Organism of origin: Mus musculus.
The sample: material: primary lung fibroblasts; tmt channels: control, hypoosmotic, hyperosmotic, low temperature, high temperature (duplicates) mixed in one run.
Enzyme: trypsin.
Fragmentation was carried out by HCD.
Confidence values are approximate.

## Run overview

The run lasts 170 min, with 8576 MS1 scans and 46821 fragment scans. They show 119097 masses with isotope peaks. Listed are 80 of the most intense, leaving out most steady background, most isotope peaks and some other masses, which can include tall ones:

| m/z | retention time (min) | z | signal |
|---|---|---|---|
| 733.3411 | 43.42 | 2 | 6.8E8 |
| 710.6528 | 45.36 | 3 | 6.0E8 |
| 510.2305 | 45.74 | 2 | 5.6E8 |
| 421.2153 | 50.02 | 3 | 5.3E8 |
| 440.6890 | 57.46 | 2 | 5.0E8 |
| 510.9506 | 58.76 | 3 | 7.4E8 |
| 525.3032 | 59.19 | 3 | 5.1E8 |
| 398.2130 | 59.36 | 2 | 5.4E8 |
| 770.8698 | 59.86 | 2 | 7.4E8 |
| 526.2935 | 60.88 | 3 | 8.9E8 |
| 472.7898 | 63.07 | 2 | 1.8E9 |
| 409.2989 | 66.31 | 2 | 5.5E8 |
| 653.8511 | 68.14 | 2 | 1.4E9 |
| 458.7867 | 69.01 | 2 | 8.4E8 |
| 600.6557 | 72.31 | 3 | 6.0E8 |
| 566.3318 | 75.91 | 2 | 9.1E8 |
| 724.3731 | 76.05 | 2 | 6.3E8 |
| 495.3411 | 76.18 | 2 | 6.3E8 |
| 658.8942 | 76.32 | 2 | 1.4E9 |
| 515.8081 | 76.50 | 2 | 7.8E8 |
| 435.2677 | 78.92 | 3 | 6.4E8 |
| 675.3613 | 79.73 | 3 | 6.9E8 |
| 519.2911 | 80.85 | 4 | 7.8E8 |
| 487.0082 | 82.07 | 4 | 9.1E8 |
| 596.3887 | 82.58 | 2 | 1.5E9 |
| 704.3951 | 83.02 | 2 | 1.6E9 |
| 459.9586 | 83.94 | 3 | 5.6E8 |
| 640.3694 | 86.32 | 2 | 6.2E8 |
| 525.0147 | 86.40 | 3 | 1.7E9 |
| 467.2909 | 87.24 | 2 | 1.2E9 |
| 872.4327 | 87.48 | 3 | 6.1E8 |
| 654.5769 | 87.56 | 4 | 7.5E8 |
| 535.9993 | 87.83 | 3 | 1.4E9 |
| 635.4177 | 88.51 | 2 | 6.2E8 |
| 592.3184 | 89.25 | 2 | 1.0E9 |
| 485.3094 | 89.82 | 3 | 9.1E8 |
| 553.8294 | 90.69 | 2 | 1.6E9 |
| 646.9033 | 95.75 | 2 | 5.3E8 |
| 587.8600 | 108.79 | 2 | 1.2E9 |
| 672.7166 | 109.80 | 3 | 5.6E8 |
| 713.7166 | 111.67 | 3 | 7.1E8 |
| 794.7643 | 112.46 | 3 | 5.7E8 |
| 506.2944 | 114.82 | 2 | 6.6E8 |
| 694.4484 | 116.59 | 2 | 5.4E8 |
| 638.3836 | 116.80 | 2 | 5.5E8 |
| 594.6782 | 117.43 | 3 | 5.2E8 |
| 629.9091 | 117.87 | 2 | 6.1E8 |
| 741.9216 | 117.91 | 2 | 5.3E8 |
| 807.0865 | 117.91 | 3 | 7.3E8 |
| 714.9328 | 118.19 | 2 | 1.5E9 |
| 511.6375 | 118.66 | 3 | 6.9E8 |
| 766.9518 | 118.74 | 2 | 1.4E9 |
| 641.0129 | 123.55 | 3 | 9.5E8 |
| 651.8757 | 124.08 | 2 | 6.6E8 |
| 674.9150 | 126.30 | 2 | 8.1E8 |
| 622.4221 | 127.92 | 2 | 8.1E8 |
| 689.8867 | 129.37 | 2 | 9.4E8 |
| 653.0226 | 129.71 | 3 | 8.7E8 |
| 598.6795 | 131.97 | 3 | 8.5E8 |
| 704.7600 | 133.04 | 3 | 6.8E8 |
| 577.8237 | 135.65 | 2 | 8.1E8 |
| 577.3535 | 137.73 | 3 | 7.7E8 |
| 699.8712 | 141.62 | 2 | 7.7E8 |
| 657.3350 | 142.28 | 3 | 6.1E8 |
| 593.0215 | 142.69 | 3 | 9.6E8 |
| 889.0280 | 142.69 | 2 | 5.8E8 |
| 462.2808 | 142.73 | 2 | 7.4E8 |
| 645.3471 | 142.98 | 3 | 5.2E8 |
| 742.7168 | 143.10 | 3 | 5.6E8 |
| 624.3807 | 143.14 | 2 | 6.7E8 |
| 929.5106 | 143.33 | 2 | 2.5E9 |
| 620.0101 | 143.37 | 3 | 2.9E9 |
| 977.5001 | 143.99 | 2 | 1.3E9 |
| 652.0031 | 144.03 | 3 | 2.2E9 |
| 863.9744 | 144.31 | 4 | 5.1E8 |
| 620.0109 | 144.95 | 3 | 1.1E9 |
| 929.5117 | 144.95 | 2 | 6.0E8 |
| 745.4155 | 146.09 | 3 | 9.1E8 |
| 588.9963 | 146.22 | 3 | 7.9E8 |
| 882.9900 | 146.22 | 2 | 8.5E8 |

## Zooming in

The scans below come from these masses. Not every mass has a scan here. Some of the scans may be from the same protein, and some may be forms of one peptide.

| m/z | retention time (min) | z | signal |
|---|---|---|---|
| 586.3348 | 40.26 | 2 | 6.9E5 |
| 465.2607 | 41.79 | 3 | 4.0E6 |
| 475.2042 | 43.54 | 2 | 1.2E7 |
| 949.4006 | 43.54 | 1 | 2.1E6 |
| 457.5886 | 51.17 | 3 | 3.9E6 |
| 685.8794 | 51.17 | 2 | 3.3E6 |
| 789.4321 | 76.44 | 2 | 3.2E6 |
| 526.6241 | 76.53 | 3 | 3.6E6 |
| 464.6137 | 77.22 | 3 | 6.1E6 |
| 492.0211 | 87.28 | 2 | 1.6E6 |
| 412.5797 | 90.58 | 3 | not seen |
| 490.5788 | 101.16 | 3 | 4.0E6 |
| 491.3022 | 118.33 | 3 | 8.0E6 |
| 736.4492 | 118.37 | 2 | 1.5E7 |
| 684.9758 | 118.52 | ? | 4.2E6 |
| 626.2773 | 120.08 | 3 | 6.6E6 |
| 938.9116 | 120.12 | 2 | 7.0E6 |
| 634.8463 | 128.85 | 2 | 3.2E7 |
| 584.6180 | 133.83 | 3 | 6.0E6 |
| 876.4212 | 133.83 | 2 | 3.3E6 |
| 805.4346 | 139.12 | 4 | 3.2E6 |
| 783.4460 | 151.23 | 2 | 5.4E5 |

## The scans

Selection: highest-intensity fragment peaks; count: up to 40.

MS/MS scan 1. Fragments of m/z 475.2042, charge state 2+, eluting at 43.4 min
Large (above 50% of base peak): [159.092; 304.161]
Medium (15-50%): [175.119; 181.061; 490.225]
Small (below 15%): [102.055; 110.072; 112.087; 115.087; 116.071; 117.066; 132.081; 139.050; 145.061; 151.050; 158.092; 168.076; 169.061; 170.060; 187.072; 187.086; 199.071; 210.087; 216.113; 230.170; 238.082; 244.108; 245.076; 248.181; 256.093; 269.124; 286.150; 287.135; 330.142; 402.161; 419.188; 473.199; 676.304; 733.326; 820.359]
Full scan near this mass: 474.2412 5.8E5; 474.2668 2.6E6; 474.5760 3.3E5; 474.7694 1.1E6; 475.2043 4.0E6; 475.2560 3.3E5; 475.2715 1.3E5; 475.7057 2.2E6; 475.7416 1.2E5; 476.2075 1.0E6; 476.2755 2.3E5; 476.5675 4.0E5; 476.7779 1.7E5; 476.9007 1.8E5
Ranked matches: {"(+42.01)-SSGWADER": 0.99}
Source protein: Serine/arginine-rich splicing factor 9 (Srsf9, Q9D0B0)
Ions assigned:
y2	304.161
W immonium	159.092
y1	175.119
y4	490.225
y5	676.304
y3	419.188
b3-H2O	256.093
b2-H2O	199.071
y6	733.326
int GW	244.108
int GW-CO	216.113
y2-NH3	287.135
a1	102.055
y1-NH3	158.092
y2-H2O	286.150
y5-NH3++	330.142
int SG-CO	117.066
int SG	145.061
R-NH3 immonium	112.087
y3-NH3	402.161
int AD	187.072
y7	820.359
int DE	245.076
y4-NH3	473.199

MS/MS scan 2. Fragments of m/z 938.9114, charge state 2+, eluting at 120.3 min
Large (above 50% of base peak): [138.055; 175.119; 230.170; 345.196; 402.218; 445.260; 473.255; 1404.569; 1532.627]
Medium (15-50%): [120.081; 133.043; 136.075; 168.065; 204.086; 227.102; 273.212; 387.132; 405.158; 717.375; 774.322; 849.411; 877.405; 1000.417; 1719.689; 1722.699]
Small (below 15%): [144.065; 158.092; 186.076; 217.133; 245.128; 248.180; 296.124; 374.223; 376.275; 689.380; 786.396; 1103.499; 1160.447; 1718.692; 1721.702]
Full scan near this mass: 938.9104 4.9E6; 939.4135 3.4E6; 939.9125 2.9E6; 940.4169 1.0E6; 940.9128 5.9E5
Ranked matches: {"(+229.16)-DGAPFC(+57.02)PEC(+57.02)YFER": 0.99}
Source protein: Transforming growth factor beta-1-induced transcript 1 protein (Tgfb1i1, Q62219)
Ions assigned:
b3	473.255
a3	445.260
y1	175.119
y10	1404.569
b2	402.218
y12	1532.627
b1	345.196
cleaved tag	230.170
b6	877.405
y7	1000.417
b5	717.375
int C(+57.02)PE	387.132
y5	774.322
Y immonium	136.075
a6	849.411
F immonium	120.081
C(cam) immonium	133.043
int PE	227.102
int PFC(+57.02)	405.158
a5	689.380
y8	1160.447
a2	374.223
b8	1103.499
int PF-CO	217.133
int PF	245.128
y1-NH3	158.092

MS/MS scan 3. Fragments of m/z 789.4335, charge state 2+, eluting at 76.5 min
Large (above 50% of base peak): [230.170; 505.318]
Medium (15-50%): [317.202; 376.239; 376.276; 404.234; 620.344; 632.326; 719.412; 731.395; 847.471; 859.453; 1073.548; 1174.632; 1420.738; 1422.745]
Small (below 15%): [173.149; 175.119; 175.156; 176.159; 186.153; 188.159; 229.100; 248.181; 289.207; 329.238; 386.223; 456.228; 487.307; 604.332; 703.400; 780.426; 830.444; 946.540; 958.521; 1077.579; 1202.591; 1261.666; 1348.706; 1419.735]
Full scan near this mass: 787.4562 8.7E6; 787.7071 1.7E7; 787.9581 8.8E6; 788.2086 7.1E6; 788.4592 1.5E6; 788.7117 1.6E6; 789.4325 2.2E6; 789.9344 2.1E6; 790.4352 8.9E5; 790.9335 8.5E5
Ranked matches: {"(+229.16)-SSPMVQVDEK(+229.16)": 0.99}
Source protein: La ribonucleoprotein 4 (Larp4, A0A2R8W6Y5)
Ions assigned:
cleaved tag	230.170
y2	505.318
b2	404.234
y1	376.276
b1	317.202
y8	1174.632
b8	1073.548
b4	632.326
y3	620.344
a2	376.239
b5	731.395
b6	859.453
y5	847.471
y4	719.412
a1	289.207
a5	703.400
y6	946.540
a4	604.332
b7	958.521
y9	1261.666
int PM	229.100
b9	1202.591
b2-H2O	386.223
y5-NH3	830.444
y2-H2O	487.307
precursor-H2O++	780.426
int PMVQ	456.228
y7	1077.579

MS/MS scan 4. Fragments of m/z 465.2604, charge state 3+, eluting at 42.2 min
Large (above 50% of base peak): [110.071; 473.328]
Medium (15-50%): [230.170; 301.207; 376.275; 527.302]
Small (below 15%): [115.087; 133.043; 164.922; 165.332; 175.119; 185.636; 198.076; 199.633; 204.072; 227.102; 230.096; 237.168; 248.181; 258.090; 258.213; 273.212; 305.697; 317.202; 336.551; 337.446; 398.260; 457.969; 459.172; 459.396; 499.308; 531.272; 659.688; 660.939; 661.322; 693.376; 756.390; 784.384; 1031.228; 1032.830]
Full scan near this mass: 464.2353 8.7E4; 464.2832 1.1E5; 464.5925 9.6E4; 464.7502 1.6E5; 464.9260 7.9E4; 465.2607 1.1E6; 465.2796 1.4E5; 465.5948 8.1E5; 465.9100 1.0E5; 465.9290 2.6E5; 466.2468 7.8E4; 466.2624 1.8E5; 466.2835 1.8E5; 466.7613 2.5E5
Ranked matches: {"(+229.16)-APEPC(+57.02)HPK(+229.16)": 0.99}
Source protein: Cornifin-A (Sprr1a, Q62266) (or a close relative)
Ions assigned:
H immonium	110.071
y2	473.328
b3	527.302
cleaved tag	230.170
b1	301.207
y1	376.275
a5	756.390
b5	784.384
int PC(+57.02)-CO	230.096
a3	499.308
a1	273.212
y2++	237.168
int PC(+57.02)	258.090
int PE	227.102
C(cam) immonium	133.043
y3++	305.697
b2	398.260

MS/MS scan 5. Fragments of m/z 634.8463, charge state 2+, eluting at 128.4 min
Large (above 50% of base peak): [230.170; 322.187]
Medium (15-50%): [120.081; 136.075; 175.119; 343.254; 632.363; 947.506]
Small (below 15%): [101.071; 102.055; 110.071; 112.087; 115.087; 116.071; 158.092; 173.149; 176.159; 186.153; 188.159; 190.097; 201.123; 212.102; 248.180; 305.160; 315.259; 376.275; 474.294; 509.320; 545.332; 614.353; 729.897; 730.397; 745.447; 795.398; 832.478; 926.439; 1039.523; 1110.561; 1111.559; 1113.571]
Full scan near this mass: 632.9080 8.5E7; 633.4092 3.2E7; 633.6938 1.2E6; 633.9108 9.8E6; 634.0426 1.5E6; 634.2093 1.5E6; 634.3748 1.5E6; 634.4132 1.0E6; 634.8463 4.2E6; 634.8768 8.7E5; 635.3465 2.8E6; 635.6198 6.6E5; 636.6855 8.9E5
Ranked matches: {"(+229.16)-LMASLSDFR": 0.99}
Source protein: Transforming growth factor beta-1-induced transcript 1 protein (Tgfb1i1, Q62219)
Ions assigned:
y2	322.187
cleaved tag	230.170
F immonium	120.081
y1	175.119
b1	343.254
b7	947.506
b4	632.363
b2	474.294
y2-NH3	305.160
a1	315.259
y1-NH3	158.092
b3	545.332
y8	926.439
b5	745.447
R-NH3 immonium	112.087
b4-H2O	614.353
b6	832.478
y7	795.398
int SL	201.123

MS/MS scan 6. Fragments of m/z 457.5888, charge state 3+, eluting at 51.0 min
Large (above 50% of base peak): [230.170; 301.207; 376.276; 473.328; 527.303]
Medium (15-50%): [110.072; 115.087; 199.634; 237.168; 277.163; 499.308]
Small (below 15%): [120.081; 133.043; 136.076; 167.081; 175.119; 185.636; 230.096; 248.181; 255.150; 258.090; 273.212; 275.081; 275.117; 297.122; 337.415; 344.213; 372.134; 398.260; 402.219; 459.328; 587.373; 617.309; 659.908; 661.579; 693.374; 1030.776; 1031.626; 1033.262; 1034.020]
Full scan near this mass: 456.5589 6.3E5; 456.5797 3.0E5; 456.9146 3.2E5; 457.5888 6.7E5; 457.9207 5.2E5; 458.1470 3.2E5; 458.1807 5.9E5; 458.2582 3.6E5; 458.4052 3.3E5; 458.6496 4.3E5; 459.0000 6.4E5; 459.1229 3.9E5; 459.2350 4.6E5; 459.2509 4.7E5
Ranked matches: {"(+229.16)-APEPC(+57.02)NPK(+229.16)": 0.99}
Source protein: Cornifin-A (Sprr1a, Q62266)
Ions assigned:
b3	527.303
y2	473.328
b1	301.207
cleaved tag	230.170
y1	376.276
a3	499.308
y2++	237.168
int PC(+57.02)-CO	230.096
a1	273.212
y3	587.373
C(cam) immonium	133.043
b2	398.260
int PC(+57.02)	258.090
int PC(+57.02)N	372.134
int C(+57.02)N	275.081

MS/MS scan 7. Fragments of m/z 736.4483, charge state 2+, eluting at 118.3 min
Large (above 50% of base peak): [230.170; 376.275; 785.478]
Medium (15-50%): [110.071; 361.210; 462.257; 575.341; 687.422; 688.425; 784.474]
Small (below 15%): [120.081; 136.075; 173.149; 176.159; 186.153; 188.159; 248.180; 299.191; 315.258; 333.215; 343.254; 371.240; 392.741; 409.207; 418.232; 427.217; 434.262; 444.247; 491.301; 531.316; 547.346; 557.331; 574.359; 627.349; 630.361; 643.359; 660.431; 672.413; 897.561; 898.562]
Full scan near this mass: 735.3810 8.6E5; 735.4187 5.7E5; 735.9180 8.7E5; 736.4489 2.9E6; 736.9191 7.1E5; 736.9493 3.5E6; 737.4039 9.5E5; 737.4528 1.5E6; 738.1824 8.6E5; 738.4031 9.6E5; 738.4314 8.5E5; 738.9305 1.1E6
Ranked matches: {"(+229.16)-MTILPPVDK(+229.16)": 0.99}
Source protein: Alanine aminotransferase 2 (Gpt2, Q8BGT5)
Ions assigned:
cleaved tag	230.170
y1	376.275
b5	785.478
y5	784.474
b2	462.257
b3	575.341
b4	688.425
b1	361.210
y4	687.422
a3	547.346
a1	333.215
y2	491.301
int PPVD	409.207
b3-H2O	557.331
a2	434.262
y6	897.561
a4	660.431
y5++	392.741
b2-H2O	444.247

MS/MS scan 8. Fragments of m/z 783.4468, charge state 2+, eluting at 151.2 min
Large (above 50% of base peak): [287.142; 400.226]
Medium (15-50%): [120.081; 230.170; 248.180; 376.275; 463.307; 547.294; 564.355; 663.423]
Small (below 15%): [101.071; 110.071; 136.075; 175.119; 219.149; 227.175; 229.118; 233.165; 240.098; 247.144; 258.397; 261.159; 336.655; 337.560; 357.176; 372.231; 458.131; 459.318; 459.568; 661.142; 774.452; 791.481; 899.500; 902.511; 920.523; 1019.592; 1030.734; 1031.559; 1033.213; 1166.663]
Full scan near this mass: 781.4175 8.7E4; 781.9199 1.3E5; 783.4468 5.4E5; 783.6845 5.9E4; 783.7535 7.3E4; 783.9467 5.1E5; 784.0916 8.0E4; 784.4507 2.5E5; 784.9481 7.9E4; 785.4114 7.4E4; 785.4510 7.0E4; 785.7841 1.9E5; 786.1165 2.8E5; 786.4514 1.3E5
Ranked matches: {"(+42.01)-MLLFVEQVTSK(+229.16)": 0.99}
Source protein: La ribonucleoprotein 4 (Larp4, A0A2R8W6Y5)
Ions assigned:
b2	287.142
b3	400.226
y3	564.355
cleaved tag	230.170
y1	376.275
y2	463.307
y4	663.423
b4	547.294
F immonium	120.081
y6	920.523
y5	791.481
y7	1019.592
a3	372.231
int FV-CO	219.149
int LF	261.159
int LL	227.175
y8	1166.663
int LF-CO	233.165
int VEQ	357.176
int VE	229.118
int FV	247.144
y6-H2O	902.511
Q immonium	101.071

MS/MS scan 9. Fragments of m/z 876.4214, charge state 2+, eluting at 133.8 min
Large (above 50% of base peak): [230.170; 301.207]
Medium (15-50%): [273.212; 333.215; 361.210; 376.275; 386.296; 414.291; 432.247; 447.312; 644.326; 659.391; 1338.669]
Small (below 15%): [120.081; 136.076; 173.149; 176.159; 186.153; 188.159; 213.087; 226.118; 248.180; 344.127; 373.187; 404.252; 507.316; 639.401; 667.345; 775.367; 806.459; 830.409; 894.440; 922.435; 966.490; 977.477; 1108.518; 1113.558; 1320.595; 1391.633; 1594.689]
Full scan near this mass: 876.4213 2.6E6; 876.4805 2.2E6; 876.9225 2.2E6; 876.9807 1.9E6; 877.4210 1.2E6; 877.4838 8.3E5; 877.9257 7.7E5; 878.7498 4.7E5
Ranked matches: {"(+229.16)-MAPDMFYC(+57.02)MK(+229.16)": 0.99}
Source protein: Alanine aminotransferase 2 (Gpt2, Q8BGT5)
Ions assigned:
cleaved tag	230.170
b1	361.210
y1	376.275
b2	432.247
b4	644.326
a1	333.215
y3	667.345
y8	1320.595
y4	830.409
a2	404.252
y6	1108.518
y2	507.316
b5	775.367
F immonium	120.081
b6	922.435
y5	977.477
y9	1391.633
Y immonium	136.076
int PDM	344.127
a6	894.440
Looks chimeric with: (+229.16)-AIPQFC(+57.02)FPDAK(+229.16) (2+), giving b2 414.291, y2 447.312, b4 639.401, y4 659.391, y5 806.459, y6 966.490, y7 1113.558, y9 1338.669

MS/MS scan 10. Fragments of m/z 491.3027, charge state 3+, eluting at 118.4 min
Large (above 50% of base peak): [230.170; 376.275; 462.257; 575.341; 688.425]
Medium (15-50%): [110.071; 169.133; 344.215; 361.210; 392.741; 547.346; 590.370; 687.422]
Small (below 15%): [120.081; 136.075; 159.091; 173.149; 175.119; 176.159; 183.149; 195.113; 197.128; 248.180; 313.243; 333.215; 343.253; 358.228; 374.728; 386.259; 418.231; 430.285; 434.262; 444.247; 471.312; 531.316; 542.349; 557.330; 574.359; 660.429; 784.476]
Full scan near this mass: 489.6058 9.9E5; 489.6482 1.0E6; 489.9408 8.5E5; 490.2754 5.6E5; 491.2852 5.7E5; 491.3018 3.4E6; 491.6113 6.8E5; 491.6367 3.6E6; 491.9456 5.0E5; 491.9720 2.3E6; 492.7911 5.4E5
The same neutral mass as scan 7, at another charge and at about the same time. The peaks in common include that scan's b1, b2, b3, b4, y1, y4, y5 and y5++.
Ranked matches: {"(+229.16)-MTILPPVDK(+229.16)": 0.99}
Source protein: Alanine aminotransferase 2 (Gpt2, Q8BGT5)
Ions assigned:
y1	376.275
cleaved tag	230.170
b3	575.341
b2	462.257
b4	688.425
y4	687.422
y3	590.370
int PV-CO	169.133
y4++	344.215
b1	361.210
y5++	392.741
a3	547.346
b3-H2O	557.330
int PV	197.128
b2-H2O	444.247
a2	434.262
a1	333.215
y5	784.476
a4	660.429
int PP	195.113

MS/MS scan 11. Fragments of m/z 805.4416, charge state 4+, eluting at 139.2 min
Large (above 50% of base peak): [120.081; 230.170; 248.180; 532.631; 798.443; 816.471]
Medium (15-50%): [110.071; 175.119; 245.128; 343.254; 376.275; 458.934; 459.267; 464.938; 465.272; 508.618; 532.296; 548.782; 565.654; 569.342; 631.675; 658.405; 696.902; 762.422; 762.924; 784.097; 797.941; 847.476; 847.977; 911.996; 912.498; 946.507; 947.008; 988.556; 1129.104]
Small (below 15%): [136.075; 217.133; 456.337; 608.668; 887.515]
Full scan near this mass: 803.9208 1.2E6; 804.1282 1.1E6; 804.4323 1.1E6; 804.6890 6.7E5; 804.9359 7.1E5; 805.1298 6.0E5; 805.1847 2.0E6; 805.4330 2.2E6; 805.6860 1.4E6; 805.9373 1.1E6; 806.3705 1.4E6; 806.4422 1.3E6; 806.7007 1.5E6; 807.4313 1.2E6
Ranked matches: {"(+229.16)-EIGHK(+229.16)NPSAMAVESFTATAPFVQIGR selected as M+2": 0.90}
Source protein: Transmembrane protein 43 (Tmem43, Q9DBS1)
Ions assigned:
F immonium	120.081
y7	816.471
cleaved tag	230.170
b11+++ isotope	532.631
b11++ isotope	798.443
b11++	797.941
b11+++	532.296
b10+++	508.618
b10++ isotope	762.924
b10++	762.422
b9+++ isotope	465.272
b14-NH3++	947.008
b12++ isotope	847.977
H immonium	110.071
b9+++	464.938
b13++ isotope	912.498
b9++	696.902
y9	988.556
b6++	569.342
int PF	245.128
b14-H2O++	946.507
b12++	847.476
b13++	911.996
y1	175.119
y8	887.515
int PF-CO	217.133

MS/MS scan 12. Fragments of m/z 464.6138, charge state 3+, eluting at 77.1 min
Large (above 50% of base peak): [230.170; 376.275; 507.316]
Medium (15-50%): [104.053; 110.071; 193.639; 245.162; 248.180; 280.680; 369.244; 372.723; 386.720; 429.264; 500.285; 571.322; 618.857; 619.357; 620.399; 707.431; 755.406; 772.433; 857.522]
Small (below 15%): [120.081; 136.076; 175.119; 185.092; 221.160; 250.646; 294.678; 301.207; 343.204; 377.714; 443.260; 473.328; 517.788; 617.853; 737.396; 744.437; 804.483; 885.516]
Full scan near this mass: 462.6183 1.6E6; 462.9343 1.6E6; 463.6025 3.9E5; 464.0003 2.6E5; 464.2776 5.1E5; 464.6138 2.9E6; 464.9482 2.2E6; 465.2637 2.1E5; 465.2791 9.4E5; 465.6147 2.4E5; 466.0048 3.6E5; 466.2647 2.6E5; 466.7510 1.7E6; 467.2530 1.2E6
Ranked matches: {"(+229.16)-RMAPSIMK(+229.16)": 0.99}
Source protein: Syntenin-1 (Sdcbp, O08992)
Ions assigned:
y2	507.316
y1	376.275
cleaved tag	230.170
b3-NH3	571.322
b5-NH3	755.406
b1++	193.639
b5++	386.720
b2-NH3	500.285
M immonium	104.053
y4	707.431
y3	620.399
a6	857.522
b5	772.433
b6++	443.260
b3++	294.678
y5	804.483
a5	744.437
b2-NH3++	250.646
b4++	343.204
b5-H2O++	377.714
b6	885.516
int PS	185.092

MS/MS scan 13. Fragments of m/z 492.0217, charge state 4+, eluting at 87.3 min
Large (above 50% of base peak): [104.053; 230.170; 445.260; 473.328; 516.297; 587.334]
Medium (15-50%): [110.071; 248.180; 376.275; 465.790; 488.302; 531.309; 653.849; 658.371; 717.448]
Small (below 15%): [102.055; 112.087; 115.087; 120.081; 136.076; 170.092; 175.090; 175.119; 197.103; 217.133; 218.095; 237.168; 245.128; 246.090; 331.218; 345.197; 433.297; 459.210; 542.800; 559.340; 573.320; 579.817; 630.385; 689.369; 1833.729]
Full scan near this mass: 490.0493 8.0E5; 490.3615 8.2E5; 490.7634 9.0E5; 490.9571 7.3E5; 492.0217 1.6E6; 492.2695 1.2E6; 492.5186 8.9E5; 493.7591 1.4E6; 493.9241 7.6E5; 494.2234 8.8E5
Ranked matches: {"(+229.16)-TNAAAMNMGRPFPK(+229.16) selected as M+1": 0.99}
Source protein: La ribonucleoprotein 4 (Larp4, A0A2R8W6Y5)
Ions assigned:
b3	516.297
b4	587.334
b2	445.260
y2	473.328
cleaved tag	230.170
M immonium	104.053
b5	658.371
y1	376.275
a3	488.302
y4	717.448
y6++	465.790
y7++	531.309
y9++	653.849
y10++	689.369
int MN	246.090
F immonium	120.081
b1	331.218
a4	559.340
y8-NH3++	579.817
R-NH3 immonium	112.087
int PF-CO	217.133
y2++	237.168
int NMGR	459.210
int PF	245.128
int MN-CO	218.095

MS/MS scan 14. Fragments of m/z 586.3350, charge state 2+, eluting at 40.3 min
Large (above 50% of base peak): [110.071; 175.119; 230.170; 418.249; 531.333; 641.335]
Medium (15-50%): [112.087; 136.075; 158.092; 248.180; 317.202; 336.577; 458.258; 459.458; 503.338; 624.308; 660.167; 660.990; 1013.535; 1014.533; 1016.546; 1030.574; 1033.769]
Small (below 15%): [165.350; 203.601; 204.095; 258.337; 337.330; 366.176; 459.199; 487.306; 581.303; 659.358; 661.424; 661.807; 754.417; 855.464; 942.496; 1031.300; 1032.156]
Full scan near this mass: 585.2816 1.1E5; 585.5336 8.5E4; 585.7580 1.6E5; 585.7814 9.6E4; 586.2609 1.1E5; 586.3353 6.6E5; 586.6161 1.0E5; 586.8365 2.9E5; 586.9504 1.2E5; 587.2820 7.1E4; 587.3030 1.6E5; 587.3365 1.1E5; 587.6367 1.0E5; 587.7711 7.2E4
Ranked matches: {"(+229.16)-STLPPGNTR": 0.98}
Source protein: Negative regulator of P-body association (Nbdy, A0A0N4SUI7)
Ions assigned:
b3	531.333
y1	175.119
cleaved tag	230.170
y6	641.335
b2	418.249
y6-NH3	624.308
a3	503.338
b1	317.202
y1-NH3	158.092
R-NH3 immonium	112.087
y7	754.417
y8	855.464
int PPGN	366.176

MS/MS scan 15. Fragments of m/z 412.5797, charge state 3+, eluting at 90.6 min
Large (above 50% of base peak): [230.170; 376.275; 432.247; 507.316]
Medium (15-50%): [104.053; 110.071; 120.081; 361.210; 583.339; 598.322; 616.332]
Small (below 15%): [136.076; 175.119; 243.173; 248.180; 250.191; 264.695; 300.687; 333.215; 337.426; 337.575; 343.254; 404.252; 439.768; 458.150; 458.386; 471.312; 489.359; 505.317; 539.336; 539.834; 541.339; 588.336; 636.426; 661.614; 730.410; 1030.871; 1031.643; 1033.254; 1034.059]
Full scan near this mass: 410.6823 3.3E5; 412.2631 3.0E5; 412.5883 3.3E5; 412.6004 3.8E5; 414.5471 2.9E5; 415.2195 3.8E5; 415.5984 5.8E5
Relative to scan 12, the neutral mass is about 156.10 Da lighter. The peaks in common include that scan's y1 and y2. Moved by the same mass: that scan's b5 to 616.332 (b4 here).
Ranked matches: {"(+229.16)-MAPSIMK(+229.16)": 0.99}
Source protein: Syntenin-1 (Sdcbp, O08992)
Ions assigned:
y1	376.275
cleaved tag	230.170
b2	432.247
y2	507.316
b4	616.332
b1	361.210
b4-H2O	598.322
M immonium	104.053
a4	588.336
a1	333.215
a2	404.252

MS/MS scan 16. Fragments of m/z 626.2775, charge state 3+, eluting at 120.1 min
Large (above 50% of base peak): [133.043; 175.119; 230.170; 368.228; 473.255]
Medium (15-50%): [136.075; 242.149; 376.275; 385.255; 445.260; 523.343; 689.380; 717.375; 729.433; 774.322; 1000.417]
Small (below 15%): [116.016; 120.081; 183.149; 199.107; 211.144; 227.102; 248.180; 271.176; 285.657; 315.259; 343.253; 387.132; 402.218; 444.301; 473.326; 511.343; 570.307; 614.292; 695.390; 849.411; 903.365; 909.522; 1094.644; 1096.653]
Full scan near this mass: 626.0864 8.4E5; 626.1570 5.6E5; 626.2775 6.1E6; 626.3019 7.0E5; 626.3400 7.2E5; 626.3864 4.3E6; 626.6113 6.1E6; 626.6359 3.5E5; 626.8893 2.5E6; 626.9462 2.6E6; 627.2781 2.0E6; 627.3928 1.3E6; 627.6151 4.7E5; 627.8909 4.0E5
Same neutral mass as scan 2, in a different charge state and at about the same time. Shared peaks include that scan's b2, b3, b5, y1, y5 and y7.
Ranked matches: {"(+229.16)-DGAPFC(+57.02)PEC(+57.02)YFER": 0.99}
Source protein: Transforming growth factor beta-1-induced transcript 1 protein (Tgfb1i1, Q62219)
Ions assigned:
b3	473.255
y1	175.119
C(cam) immonium	133.043
cleaved tag	230.170
y7	1000.417
b5	717.375
a5	689.380
a3	445.260
y5	774.322
Y immonium	136.075
b2	402.218
F immonium	120.081
b4	570.307
int C(+57.02)PE	387.132
int PE-CO	199.107
int PE	227.102
y6	903.365
y4	614.292

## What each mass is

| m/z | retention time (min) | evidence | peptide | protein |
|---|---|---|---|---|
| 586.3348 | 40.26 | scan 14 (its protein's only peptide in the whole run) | (+229.16)-STLPPGNTR | Nbdy (rests on one peptide) |
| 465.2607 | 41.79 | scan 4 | (+229.16)-APEPC(+57.02)HPK(+229.16) | Sprr1a (or a close relative) |
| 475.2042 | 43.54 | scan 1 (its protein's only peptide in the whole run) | (+42.01)-SSGWADER | Srsf9 (rests on one peptide) |
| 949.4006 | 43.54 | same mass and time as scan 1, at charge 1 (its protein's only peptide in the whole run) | (+42.01)-SSGWADER | Srsf9 (rests on one peptide) |
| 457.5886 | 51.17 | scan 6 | (+229.16)-APEPC(+57.02)NPK(+229.16) | Sprr1a |
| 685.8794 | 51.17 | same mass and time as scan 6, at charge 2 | (+229.16)-APEPC(+57.02)NPK(+229.16) | Sprr1a |
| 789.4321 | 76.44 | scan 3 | (+229.16)-SSPMVQVDEK(+229.16) | Larp4 |
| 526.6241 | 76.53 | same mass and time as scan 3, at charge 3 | (+229.16)-SSPMVQVDEK(+229.16) | Larp4 |
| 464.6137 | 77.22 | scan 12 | (+229.16)-RMAPSIMK(+229.16) | Sdcbp |
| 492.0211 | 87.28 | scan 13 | (+229.16)-TNAAAMNMGRPFPK(+229.16) selected as M+1 | Larp4 |
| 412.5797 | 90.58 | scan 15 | (+229.16)-MAPSIMK(+229.16) | Sdcbp |
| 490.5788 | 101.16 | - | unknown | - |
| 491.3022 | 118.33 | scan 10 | (+229.16)-MTILPPVDK(+229.16) | Gpt2 |
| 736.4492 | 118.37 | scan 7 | (+229.16)-MTILPPVDK(+229.16) | Gpt2 |
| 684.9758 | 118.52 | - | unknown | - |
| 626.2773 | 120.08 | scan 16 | (+229.16)-DGAPFC(+57.02)PEC(+57.02)YFER | Tgfb1i1 |
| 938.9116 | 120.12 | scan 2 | (+229.16)-DGAPFC(+57.02)PEC(+57.02)YFER | Tgfb1i1 |
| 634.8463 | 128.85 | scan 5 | (+229.16)-LMASLSDFR | Tgfb1i1 |
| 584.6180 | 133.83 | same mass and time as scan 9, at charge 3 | (+229.16)-MAPDMFYC(+57.02)MK(+229.16) | Gpt2 |
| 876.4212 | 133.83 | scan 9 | (+229.16)-MAPDMFYC(+57.02)MK(+229.16) | Gpt2 |
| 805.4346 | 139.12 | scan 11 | (+229.16)-EIGHK(+229.16)NPSAMAVESFTATAPFVQIGR selected as M+2 | Tmem43 |
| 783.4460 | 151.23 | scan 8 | (+42.01)-MLLFVEQVTSK(+229.16) | Larp4 |

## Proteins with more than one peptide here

- Scans 2, 5 and 16: 2 peptides of Transforming growth factor beta-1-induced transcript 1 protein (Tgfb1i1, Q62219). These scans cover residues 161-169 and 270-282 of its 461 residues.
- Scans 3, 8 and 13: 3 peptides of La ribonucleoprotein 4 (Larp4, A0A2R8W6Y5). These scans cover residues 1-11, 176-185 and 355-368 of its 610 residues.
- Scans 4 and 6: 2 peptides of Cornifin-A (Sprr1a, Q62266). These scans cover residues 60-75 of its 144 residues. 1 of the peptides could also come from a close relative.
- Scans 7, 9 and 10: 2 peptides of Alanine aminotransferase 2 (Gpt2, Q8BGT5). These scans cover residues 459-468 and 494-502 of its 522 residues.
- Scans 12 and 15: 2 peptides of Syntenin-1 (Sdcbp, O08992). These scans cover residues 282-289 of its 299 residues.